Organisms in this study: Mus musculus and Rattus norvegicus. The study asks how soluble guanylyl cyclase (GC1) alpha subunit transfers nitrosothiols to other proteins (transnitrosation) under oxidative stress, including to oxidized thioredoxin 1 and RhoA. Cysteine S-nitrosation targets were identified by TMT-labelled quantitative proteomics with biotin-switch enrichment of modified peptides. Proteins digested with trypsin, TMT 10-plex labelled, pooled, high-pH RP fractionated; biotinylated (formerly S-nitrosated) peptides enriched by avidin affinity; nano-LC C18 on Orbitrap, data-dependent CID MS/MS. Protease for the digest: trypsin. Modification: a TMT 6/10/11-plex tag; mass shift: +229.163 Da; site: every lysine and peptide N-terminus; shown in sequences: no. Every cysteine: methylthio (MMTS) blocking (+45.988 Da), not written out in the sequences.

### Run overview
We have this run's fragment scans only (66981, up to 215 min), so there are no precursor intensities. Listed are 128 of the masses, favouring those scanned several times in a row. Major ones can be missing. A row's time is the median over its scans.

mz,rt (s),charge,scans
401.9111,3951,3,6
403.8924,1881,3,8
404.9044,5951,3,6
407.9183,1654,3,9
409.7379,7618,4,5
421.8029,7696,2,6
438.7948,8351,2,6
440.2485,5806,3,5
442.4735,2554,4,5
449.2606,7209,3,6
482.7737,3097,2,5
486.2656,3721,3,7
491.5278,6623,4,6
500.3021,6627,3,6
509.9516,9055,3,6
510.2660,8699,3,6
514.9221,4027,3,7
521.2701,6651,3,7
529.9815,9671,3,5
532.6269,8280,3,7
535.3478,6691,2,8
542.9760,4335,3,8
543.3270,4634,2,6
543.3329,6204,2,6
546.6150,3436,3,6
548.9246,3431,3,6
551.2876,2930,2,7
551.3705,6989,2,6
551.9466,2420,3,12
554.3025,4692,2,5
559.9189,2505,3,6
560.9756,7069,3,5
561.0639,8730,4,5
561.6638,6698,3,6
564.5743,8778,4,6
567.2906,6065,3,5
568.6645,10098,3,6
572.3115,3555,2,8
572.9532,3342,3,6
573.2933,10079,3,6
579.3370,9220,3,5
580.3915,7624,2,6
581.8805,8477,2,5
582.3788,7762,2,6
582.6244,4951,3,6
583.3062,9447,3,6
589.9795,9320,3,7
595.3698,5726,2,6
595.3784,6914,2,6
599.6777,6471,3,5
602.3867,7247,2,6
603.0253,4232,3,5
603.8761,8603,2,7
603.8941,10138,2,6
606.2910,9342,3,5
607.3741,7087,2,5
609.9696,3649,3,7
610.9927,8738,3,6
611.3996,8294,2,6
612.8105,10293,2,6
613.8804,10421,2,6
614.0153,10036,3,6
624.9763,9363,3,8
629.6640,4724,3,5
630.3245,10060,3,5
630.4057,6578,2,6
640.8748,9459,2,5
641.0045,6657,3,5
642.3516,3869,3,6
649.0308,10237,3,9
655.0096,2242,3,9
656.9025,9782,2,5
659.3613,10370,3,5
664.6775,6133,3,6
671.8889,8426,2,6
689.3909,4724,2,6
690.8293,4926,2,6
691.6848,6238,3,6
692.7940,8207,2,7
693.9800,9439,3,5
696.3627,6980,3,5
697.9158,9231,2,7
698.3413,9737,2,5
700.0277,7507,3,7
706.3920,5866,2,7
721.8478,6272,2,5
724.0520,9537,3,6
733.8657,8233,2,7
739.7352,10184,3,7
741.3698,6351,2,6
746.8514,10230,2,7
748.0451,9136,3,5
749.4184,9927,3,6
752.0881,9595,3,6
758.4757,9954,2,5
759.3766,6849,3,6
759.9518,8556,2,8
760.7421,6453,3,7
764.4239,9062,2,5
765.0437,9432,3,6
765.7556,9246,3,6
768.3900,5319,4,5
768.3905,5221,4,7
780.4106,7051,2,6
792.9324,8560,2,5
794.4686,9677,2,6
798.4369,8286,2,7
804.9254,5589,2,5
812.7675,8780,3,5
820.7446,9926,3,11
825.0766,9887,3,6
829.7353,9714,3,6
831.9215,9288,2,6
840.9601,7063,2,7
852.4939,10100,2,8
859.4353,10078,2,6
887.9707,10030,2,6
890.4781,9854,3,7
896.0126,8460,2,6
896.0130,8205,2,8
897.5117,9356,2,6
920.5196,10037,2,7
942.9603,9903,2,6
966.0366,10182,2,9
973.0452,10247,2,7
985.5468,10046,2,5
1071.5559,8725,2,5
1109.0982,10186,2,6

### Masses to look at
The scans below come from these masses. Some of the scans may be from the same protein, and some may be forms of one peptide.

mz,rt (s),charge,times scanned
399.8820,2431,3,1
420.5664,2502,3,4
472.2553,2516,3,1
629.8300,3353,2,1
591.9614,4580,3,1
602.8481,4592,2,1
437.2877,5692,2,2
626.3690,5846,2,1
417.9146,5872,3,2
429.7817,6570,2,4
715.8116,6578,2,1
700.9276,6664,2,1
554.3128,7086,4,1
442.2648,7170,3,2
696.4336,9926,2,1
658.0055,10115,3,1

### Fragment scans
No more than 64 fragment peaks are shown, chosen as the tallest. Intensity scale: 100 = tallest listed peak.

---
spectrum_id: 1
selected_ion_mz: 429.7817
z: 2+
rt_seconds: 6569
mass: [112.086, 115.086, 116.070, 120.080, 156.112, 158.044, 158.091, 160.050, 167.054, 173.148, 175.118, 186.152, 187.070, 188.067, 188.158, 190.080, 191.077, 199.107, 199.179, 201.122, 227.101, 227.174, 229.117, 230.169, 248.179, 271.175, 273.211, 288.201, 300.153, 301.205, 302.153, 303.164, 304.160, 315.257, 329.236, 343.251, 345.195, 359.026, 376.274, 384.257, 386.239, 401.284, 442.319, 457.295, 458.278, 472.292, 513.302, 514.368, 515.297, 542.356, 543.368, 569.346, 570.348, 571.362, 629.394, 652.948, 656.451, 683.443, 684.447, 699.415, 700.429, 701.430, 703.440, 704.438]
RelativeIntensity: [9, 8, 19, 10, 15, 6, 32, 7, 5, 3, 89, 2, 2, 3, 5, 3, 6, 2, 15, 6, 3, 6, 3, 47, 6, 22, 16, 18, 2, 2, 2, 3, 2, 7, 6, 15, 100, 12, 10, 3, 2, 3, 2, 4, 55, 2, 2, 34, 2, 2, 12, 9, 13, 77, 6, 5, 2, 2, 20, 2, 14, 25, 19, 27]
Labelled peaks: -
Best hit: unassigned

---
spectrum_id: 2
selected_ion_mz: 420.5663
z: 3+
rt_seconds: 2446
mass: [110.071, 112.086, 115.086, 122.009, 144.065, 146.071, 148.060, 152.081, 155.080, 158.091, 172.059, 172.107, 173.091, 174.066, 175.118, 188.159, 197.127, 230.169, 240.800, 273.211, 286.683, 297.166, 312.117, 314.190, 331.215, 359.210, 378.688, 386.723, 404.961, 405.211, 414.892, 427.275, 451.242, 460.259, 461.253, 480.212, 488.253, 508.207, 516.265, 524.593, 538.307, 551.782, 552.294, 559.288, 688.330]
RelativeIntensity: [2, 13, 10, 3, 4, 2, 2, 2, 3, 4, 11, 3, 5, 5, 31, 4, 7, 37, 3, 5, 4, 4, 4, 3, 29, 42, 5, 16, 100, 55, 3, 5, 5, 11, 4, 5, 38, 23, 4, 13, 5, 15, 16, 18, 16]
Labelled peaks: immonium R-NH3 = 112.086, y1-NH3+ = 158.091, y1+ = 175.118, whole tag = 230.169, y4++ = 286.683, y2-NH3+ = 314.190, y2+ = 331.215, b1+ = 359.210, y6++ = 386.723, prec-NH3+++ = 414.892, y3-NH3+ = 427.275, y7++ = 451.242, a2+ = 460.259, b2+ = 488.253, b3+ = 559.288, b4+ = 688.330
Best hit: EEAEQIRR
Conf.: probable, 95%
Other possibilities: EEAEQLRR (unlikely, 5%)

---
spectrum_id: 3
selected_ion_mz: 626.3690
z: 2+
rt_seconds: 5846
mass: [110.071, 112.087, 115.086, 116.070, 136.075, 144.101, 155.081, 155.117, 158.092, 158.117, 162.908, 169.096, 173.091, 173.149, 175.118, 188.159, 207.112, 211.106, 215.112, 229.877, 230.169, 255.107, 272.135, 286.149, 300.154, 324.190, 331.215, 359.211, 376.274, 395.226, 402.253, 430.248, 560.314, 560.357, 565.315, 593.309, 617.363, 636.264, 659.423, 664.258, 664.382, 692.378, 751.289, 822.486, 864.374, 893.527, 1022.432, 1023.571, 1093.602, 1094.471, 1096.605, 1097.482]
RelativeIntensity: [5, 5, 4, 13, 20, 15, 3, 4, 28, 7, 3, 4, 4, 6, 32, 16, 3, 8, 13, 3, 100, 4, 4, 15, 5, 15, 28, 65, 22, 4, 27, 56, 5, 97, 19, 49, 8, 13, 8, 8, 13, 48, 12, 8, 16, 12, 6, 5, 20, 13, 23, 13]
Labelled peaks: immonium Y = 136.075, whole tag = 230.169, a1+ = 331.215, b1+ = 359.211, y1+ = 376.274, a2+ = 402.253, b2+ = 430.248, y3+ = 560.357, a3+ = 565.315, b3+ = 593.309, prec-H2O++ = 617.363, y4+ = 659.423, a4+ = 664.382, b4+ = 692.378, y5+ = 822.486, y6+ = 893.527
Best hit: EAYVPSK
Conf.: confident, 99%

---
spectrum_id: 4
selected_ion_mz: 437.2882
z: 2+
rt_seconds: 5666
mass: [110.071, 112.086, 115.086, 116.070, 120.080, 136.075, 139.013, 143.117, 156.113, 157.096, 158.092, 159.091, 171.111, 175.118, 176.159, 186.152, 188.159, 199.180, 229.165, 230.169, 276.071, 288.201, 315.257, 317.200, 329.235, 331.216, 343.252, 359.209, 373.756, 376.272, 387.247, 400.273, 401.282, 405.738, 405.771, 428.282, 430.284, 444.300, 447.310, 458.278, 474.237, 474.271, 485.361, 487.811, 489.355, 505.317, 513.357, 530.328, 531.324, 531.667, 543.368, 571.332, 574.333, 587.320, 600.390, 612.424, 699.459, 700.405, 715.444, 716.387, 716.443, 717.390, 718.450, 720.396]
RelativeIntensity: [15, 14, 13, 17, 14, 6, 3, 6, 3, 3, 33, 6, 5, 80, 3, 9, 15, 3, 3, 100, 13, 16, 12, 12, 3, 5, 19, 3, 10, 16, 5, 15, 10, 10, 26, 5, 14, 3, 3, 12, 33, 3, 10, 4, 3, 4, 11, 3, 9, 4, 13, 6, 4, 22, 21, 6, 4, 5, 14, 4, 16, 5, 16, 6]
Labelled peaks: -
Best hit: unknown

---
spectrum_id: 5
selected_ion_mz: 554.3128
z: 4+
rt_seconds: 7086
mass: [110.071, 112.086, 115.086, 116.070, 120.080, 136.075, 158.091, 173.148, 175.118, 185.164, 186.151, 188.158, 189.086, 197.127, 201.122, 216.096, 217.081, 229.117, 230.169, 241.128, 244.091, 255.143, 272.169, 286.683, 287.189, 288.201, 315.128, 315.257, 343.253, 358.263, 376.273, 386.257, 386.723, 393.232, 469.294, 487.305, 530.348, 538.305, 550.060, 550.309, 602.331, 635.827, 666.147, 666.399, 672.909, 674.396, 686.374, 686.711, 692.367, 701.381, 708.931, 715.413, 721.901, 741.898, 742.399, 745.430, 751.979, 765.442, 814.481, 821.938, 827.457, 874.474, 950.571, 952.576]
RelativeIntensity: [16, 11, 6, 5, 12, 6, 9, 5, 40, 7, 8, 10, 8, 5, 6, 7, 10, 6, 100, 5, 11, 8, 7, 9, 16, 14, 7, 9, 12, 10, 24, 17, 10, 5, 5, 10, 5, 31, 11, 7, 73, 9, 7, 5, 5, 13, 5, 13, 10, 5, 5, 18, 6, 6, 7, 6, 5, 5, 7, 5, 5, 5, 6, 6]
Relative to scan 2, the neutral mass is about 954.55 Da heavier. Recurring here: that scan's y1+, y4++ and y6++.
Labelled peaks: immonium R-NH3 = 112.086, y1-NH3+ = 158.091, y1+ = 175.118, int(TD-CO) = 189.086, int(VT) = 201.122, int(TD) = 217.081, int(DI) = 229.117, whole tag = 230.169, y4++ = 286.683, b1+ = 287.189, a2+ = 358.263, b2+ = 386.257, y6++ = 386.723, b3-H2O+ = 469.294, b3+ = 487.305, y13+++ = 538.305, prec-NH3++++ = 550.060, prec-NH3++++ 13C = 550.309, b4+ = 602.331, y10-NH3++ = 635.827, y11-NH3++ = 692.367, b5+ = 715.413, b11++ = 721.901, y12-NH3++ = 741.898, y12-NH3++ 13C = 742.399, b6+ = 814.481, b13++ = 821.938
Best hit: GVTDIVITREEAEQIRR
Conf.: confident, 99%

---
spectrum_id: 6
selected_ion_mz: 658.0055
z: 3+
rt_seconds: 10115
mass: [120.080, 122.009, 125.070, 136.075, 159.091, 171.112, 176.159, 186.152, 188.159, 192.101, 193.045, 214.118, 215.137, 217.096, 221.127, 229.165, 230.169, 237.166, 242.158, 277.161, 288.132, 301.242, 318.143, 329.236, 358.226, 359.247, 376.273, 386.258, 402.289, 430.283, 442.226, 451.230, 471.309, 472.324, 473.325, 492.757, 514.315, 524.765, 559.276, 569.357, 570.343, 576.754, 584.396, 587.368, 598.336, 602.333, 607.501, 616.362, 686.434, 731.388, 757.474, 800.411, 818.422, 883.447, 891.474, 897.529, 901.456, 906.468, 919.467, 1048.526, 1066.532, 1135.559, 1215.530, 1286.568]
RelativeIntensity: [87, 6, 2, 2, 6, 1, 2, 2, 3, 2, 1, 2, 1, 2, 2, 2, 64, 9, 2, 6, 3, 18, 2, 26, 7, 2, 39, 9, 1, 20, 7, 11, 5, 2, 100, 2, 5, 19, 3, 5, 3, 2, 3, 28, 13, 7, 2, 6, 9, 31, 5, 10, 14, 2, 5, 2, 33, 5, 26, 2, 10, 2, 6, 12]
Labelled peaks: immonium F = 120.080, immonium W = 159.091, int(AV) = 171.112, int(VN) = 214.118, whole tag = 230.169, y2++ = 237.166, int(TW) = 288.132, a1+ = 301.242, b1+ = 329.236, y1-NH3+ = 359.247, y1+ = 376.273, a2+ = 402.289, b2+ = 430.283, y2+ = 473.325, y3-H2O+ = 569.357, y3-NH3+ = 570.343, y3+ = 587.368, b3+ = 616.362, y4+ = 686.434, b4+ = 731.388, y5+ = 757.474, b5-H2O+ = 800.411, b5+ = 818.422, a6+ = 891.474, b6-H2O+ = 901.456, y6+ = 906.468, b6+ = 919.467, b7-H2O+ = 1048.526, b7+ = 1066.532, b8+ = 1215.530, b9+ = 1286.568
Best hit: VTWDSTFCAVNPK
Conf.: confident, 99%

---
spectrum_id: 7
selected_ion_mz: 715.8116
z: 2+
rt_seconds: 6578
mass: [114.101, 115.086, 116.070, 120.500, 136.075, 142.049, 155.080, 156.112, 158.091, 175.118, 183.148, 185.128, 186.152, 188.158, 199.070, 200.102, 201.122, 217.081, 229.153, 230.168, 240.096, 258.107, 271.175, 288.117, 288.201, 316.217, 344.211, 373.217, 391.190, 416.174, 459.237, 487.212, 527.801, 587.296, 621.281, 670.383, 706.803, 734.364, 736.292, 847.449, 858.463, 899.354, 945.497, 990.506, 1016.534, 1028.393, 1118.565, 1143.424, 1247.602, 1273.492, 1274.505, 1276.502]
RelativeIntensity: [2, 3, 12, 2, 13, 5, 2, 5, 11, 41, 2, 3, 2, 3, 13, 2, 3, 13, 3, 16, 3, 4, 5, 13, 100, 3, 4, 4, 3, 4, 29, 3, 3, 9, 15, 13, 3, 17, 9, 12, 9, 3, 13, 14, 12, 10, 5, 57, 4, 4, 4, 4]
Labelled peaks: immonium Y = 136.075, y1-NH3+ = 158.091, y1+ = 175.118, whole tag = 230.168, y2-NH3+ = 271.175, y2+ = 288.201, a1+ = 316.217, b1+ = 344.211, b2+ = 459.237, b3+ = 587.296, prec-H2O++ = 706.803, b4+ = 736.292, b5+ = 899.354, b6+ = 1028.393, b7+ = 1143.424
Best hit: NDQCYEDIR
Conf.: confident, 99%

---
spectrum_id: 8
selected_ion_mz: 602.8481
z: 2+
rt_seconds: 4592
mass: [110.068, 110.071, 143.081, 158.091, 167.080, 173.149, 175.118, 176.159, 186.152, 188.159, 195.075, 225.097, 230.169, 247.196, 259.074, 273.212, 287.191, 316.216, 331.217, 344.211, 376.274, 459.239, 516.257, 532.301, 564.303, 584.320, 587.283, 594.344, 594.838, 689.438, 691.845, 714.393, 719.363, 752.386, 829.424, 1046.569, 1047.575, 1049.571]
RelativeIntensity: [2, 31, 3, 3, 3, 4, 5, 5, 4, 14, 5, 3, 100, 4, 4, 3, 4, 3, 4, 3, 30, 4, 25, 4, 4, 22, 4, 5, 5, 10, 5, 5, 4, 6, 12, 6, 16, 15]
Labelled peaks: -
Best hit: no reliable match

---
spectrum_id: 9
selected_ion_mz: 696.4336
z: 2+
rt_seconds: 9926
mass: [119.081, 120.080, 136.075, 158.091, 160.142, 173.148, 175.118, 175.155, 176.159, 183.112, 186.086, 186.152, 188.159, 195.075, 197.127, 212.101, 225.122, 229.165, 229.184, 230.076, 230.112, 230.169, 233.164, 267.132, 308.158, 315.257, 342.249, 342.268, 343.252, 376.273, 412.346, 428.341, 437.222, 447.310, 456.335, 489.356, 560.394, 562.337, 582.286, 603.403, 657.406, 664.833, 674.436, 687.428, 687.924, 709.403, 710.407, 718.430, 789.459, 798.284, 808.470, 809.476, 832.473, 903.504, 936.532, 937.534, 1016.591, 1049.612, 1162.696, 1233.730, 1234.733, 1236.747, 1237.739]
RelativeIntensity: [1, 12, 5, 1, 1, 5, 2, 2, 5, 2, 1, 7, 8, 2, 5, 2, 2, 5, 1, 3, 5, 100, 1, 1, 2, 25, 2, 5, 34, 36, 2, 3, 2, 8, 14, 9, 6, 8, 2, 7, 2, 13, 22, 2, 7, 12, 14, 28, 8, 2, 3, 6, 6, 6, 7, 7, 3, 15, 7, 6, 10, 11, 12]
Labelled peaks: immonium F = 120.080, int(NA-CO) = 158.091, int(NA) = 186.086, int(DN) = 230.076, whole tag = 230.169, a1+ = 315.257, b1+ = 343.252, y1+ = 376.273, a2+ = 428.341, b2+ = 456.335, y2+ = 489.356, y3+ = 560.394, b3+ = 603.403, y4-NH3+ = 657.406, y4+ = 674.436, prec-H2O++ = 687.428, prec-NH3++ = 687.924, b4+ = 718.430, y5+ = 789.459, b5+ = 832.473, b6+ = 903.504, y6+ = 936.532, y6+ 13C = 937.534, b7+ = 1016.591, y7+ = 1049.612
Best hit: ILFDNAIK
Conf.: confident, 99%

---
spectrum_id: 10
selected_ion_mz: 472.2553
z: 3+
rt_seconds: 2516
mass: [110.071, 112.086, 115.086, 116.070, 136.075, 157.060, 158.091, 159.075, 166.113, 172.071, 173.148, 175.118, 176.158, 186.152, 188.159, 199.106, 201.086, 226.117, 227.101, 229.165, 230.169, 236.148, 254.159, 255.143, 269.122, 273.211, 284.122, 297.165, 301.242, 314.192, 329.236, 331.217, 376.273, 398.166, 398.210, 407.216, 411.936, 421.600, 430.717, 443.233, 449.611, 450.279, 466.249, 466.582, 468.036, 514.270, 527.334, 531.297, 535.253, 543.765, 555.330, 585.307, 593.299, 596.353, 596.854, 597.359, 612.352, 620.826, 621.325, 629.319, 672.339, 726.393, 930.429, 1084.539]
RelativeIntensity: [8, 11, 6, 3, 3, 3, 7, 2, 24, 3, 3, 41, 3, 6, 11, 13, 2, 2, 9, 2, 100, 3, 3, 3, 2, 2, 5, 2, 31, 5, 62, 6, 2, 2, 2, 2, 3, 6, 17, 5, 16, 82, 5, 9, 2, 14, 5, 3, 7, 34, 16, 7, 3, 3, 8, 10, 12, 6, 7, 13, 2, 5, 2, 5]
Labelled peaks: immonium R-NH3 = 112.086, y1-NH3+ = 158.091, int(SA) = 159.075, y2++ = 166.113, int(GN) = 172.071, y1+ = 175.118, int(PE-CO) = 199.106, int(AE) = 201.086, int(PE) = 227.101, whole tag = 230.169, int(PEG) = 284.122, a1+ = 301.242, y2-NH3+ = 314.192, b1+ = 329.236, y2+ = 331.217, int(PEGN) = 398.166, y8++ = 430.717, y3-NH3+ = 443.233, prec-H2O+++ = 466.249, prec-NH3+++ = 466.582, y4-NH3+ = 514.270, a3+ = 527.334, y4+ = 531.297, y10-NH3++ = 535.253, y10++ = 543.765, b3+ = 555.330, y5-NH3+ = 585.307, b4+ = 612.352, b10++ = 620.826, b10++ 13C = 621.325, y6-NH3+ = 672.339, b5+ = 726.393, b9+ = 1084.539
Best hit: VPEGNSAAERR
Conf.: confident, 99%

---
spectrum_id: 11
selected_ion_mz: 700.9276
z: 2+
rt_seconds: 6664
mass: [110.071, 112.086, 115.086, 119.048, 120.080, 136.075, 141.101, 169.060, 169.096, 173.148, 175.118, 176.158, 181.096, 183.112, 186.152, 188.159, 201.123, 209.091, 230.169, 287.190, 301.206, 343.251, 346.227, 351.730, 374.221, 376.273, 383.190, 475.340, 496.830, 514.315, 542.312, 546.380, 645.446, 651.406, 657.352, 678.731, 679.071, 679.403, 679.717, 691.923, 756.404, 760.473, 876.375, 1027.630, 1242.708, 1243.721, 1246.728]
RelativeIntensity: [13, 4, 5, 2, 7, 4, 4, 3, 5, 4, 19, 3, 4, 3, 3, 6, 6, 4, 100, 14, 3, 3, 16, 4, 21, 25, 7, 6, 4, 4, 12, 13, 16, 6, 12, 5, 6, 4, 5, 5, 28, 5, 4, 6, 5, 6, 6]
Labelled peaks: whole tag = 230.169, b1+ = 287.190, a2+ = 346.227, b2+ = 374.221, y1+ = 376.273, int(PAVD) = 383.190, y2+ = 475.340, y8++ = 514.315, b4+ = 542.312, y3+ = 546.380, y4+ = 645.446, prec-H2O++ = 691.923, b6+ = 756.404, y5+ = 760.473, y8+ = 1027.630
Best hit: GSPAVDVAVK
Conf.: confident, 99%

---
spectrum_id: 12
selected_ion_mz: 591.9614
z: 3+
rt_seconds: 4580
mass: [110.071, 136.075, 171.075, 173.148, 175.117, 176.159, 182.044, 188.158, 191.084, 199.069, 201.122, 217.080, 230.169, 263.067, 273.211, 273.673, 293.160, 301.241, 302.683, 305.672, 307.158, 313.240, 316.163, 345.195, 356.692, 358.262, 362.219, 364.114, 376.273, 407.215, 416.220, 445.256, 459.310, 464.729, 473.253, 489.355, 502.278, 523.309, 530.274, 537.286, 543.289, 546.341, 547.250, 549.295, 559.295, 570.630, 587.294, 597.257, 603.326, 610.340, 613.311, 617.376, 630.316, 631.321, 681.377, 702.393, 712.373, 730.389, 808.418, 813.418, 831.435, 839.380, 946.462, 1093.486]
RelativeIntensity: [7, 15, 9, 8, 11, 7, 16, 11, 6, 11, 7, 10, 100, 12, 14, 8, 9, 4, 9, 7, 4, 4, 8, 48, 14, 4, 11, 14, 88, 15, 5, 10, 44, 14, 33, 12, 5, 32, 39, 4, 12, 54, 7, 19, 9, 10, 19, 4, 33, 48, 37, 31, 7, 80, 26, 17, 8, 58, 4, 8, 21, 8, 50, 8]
Labelled peaks: int(TD-H2O) = 199.069, int(TV) = 201.122, int(TD) = 217.080, whole tag = 230.169, int(DM(+15.99)) = 263.067, y3-CH4SO++ = 273.673, y3++ = 305.672, b1+ = 345.195, y1-H2O+ = 358.262, int(TDM(+15.99)) = 364.114, y1+ = 376.273, a2+ = 445.256, y2-CH4SO+ = 459.310, b2+ = 473.253, a3+ = 502.278, y2+ = 523.309, b3+ = 530.274, y3-CH4SO+ = 546.341, prec-CH4SO+++ = 570.630, a4+ = 603.326, y3+ = 610.340, b4-H2O+ = 613.311, y4-CH4SO+ = 617.376, b4+ = 631.321, y4+ = 681.377, a5+ = 702.393, b5-H2O+ = 712.373, b5+ = 730.389, b6-H2O+ = 813.418, b6+ = 831.435, b7+ = 946.462
Best hit: DQGTVTDM(+15.99)ASM(+15.99)K
Conf.: confident, 99%

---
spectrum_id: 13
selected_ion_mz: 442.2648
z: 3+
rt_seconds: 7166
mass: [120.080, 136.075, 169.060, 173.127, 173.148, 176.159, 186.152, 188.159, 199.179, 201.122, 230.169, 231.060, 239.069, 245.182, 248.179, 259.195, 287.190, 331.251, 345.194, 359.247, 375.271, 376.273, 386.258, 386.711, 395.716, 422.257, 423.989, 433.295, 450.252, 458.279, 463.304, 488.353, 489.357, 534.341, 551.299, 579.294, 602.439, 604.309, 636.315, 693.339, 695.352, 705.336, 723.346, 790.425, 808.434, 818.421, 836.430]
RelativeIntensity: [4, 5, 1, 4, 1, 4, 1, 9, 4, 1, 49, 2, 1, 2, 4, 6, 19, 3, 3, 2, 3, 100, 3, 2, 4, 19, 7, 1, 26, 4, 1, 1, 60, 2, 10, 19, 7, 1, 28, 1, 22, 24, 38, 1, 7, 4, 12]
Labelled peaks: immonium Y = 136.075, int(SL-CO) = 173.127, int(SL) = 201.122, whole tag = 230.169, y2++ = 245.182, a1+ = 259.195, b1+ = 287.190, y1-NH3+ = 359.247, y1+ = 376.273, a2+ = 422.257, b2+ = 450.252, y2+ = 489.357, a3+ = 551.299, b3+ = 579.294, y3+ = 602.439, b4+ = 636.315, a5+ = 695.352, b5-H2O+ = 705.336, b5+ = 723.346, a6+ = 808.434, b6-H2O+ = 818.421, b6+ = 836.430
Best hit: GYEGSLIK
Conf.: confident, 99%

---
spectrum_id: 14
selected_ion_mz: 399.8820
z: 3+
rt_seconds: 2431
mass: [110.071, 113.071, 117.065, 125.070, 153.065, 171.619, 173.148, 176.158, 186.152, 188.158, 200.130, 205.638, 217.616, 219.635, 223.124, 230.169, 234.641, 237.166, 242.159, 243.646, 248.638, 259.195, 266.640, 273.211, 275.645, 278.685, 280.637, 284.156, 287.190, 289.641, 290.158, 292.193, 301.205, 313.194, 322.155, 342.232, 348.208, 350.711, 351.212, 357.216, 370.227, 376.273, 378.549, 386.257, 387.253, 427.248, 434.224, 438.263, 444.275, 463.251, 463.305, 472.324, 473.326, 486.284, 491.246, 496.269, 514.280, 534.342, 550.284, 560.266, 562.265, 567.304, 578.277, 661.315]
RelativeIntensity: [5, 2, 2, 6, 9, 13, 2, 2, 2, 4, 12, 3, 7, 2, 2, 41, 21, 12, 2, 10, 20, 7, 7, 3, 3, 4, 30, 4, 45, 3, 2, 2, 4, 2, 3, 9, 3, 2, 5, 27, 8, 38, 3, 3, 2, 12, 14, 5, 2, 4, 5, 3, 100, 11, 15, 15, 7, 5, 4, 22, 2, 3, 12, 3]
Labelled peaks: whole tag = 230.169, y2++ = 237.166, a1+ = 259.195, b1+ = 287.190, b2-CH4SO+ = 370.227, y1+ = 376.273, prec-CH4SO+++ = 378.549, b3-CH4SO+ = 427.248, b2+ = 434.224, a3+ = 463.251, y2+ = 473.326, b3+ = 491.246, b4-CH4SO+ = 514.280, a4+ = 550.284, b4-H2O+ = 560.266, b4+ = 578.277, b5-CH4SO+ = 661.315
Best hit: GM(+15.99)GSM(+15.99)PK
Conf.: confident, 99%

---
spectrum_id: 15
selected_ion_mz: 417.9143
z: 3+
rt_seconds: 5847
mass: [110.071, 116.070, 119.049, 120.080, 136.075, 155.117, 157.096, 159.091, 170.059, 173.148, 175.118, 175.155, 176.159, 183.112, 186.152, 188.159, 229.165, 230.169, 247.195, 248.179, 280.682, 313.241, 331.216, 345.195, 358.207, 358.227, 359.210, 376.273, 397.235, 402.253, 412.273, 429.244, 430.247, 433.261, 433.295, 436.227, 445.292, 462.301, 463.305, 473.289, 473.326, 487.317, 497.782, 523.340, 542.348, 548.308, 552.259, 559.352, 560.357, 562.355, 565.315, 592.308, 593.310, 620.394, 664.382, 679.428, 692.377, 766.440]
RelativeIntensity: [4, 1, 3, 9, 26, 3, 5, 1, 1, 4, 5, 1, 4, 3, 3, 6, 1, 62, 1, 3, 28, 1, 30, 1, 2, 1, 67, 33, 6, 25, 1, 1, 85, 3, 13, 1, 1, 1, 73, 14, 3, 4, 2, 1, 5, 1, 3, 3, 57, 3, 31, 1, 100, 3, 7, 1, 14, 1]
The same neutral mass as scan 3, at another charge and at about the same time. Shared peaks include that scan's b1+, b2+, b3+, b4+, y1+ and y3+.
Labelled peaks: immonium Y = 136.075, whole tag = 230.169, y3++ = 280.682, a1+ = 331.216, b1+ = 359.210, y1+ = 376.273, a2+ = 402.253, b2+ = 430.247, y2-H2O+ = 445.292, y2+ = 463.305, y3-H2O+ = 542.348, y3+ = 560.357, a3+ = 565.315, b3+ = 593.310, a4+ = 664.382, b4+ = 692.377
Best hit: EAYVPSK
Conf.: confident, 99%

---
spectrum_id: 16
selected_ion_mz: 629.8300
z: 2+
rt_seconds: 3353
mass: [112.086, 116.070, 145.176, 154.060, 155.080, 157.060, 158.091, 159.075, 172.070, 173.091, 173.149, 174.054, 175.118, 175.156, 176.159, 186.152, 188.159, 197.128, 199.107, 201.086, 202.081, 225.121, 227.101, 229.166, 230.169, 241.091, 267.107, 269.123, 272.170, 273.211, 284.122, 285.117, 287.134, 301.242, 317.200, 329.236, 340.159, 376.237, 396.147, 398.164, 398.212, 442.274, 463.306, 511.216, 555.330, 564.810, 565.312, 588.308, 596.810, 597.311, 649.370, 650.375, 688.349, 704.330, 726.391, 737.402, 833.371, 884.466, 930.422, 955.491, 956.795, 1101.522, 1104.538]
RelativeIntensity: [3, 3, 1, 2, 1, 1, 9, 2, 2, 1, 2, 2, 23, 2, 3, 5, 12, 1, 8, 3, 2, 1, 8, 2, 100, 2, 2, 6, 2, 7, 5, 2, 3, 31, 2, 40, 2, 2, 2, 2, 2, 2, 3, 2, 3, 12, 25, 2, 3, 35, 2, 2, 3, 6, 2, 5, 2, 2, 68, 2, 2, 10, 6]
Against scan 10, this peptide measures about 156.10 Da lighter. Recurring here: that scan's b1+, b3+, b5+ and y1+.
Labelled peaks: immonium R-NH3 = 112.086, y1-NH3+ = 158.091, y1+ = 175.118, whole tag = 230.169, int(PEG) = 284.122, y2-NH3+ = 287.134, a1+ = 301.242, b1+ = 329.236, int(PEGN) = 398.164, b3+ = 555.330, y7+ = 704.330, b5+ = 726.391, y8+ = 833.371, b7+ = 884.466, y9+ = 930.422, b8+ = 955.491
Best hit: VPEGNSAAER
Conf.: confident, 99%

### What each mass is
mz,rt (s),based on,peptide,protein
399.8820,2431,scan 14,GM(+15.99)GSM(+15.99)PK,Coro1b
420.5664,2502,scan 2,EEAEQIRR,Ogfod3
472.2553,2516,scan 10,VPEGNSAAERR,Ogfod3
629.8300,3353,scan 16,VPEGNSAAER,Ogfod3
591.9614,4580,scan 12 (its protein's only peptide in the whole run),DQGTVTDM(+15.99)ASM(+15.99)K,Plbd1 (rests on one peptide)
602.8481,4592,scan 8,no label,-
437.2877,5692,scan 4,no label,-
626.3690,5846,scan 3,EAYVPSK,Coro1b
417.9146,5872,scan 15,EAYVPSK,Coro1b
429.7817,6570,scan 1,no label,-
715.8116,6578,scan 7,NDQCYEDIR,Coro1b
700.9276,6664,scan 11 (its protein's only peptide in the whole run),GSPAVDVAVK,Ttr (rests on one peptide)
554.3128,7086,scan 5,GVTDIVITREEAEQIRR,Ogfod3
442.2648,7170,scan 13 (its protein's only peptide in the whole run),GYEGSLIK,Rbpms (or a close relative) (rests on one peptide)
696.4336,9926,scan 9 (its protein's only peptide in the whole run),ILFDNAIK,Asns (rests on one peptide)
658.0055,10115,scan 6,VTWDSTFCAVNPK,Coro1b

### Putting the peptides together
- Scans 2, 5, 10 and 16: 4 peptides of 2-oxoglutarate and iron-dependent oxygenase domain-containing protein 3 (Ogfod3, Q5M843, Rattus norvegicus). These scans cover residues 11-21 and 107-123 of its 315 residues.
- Scans 3, 6, 7, 14 and 15: 4 peptides of Coronin-1B (Coro1b, O89046, Rattus norvegicus). These scans cover residues 22-30, 34-46, 318-324 and 394-400 of its 484 residues.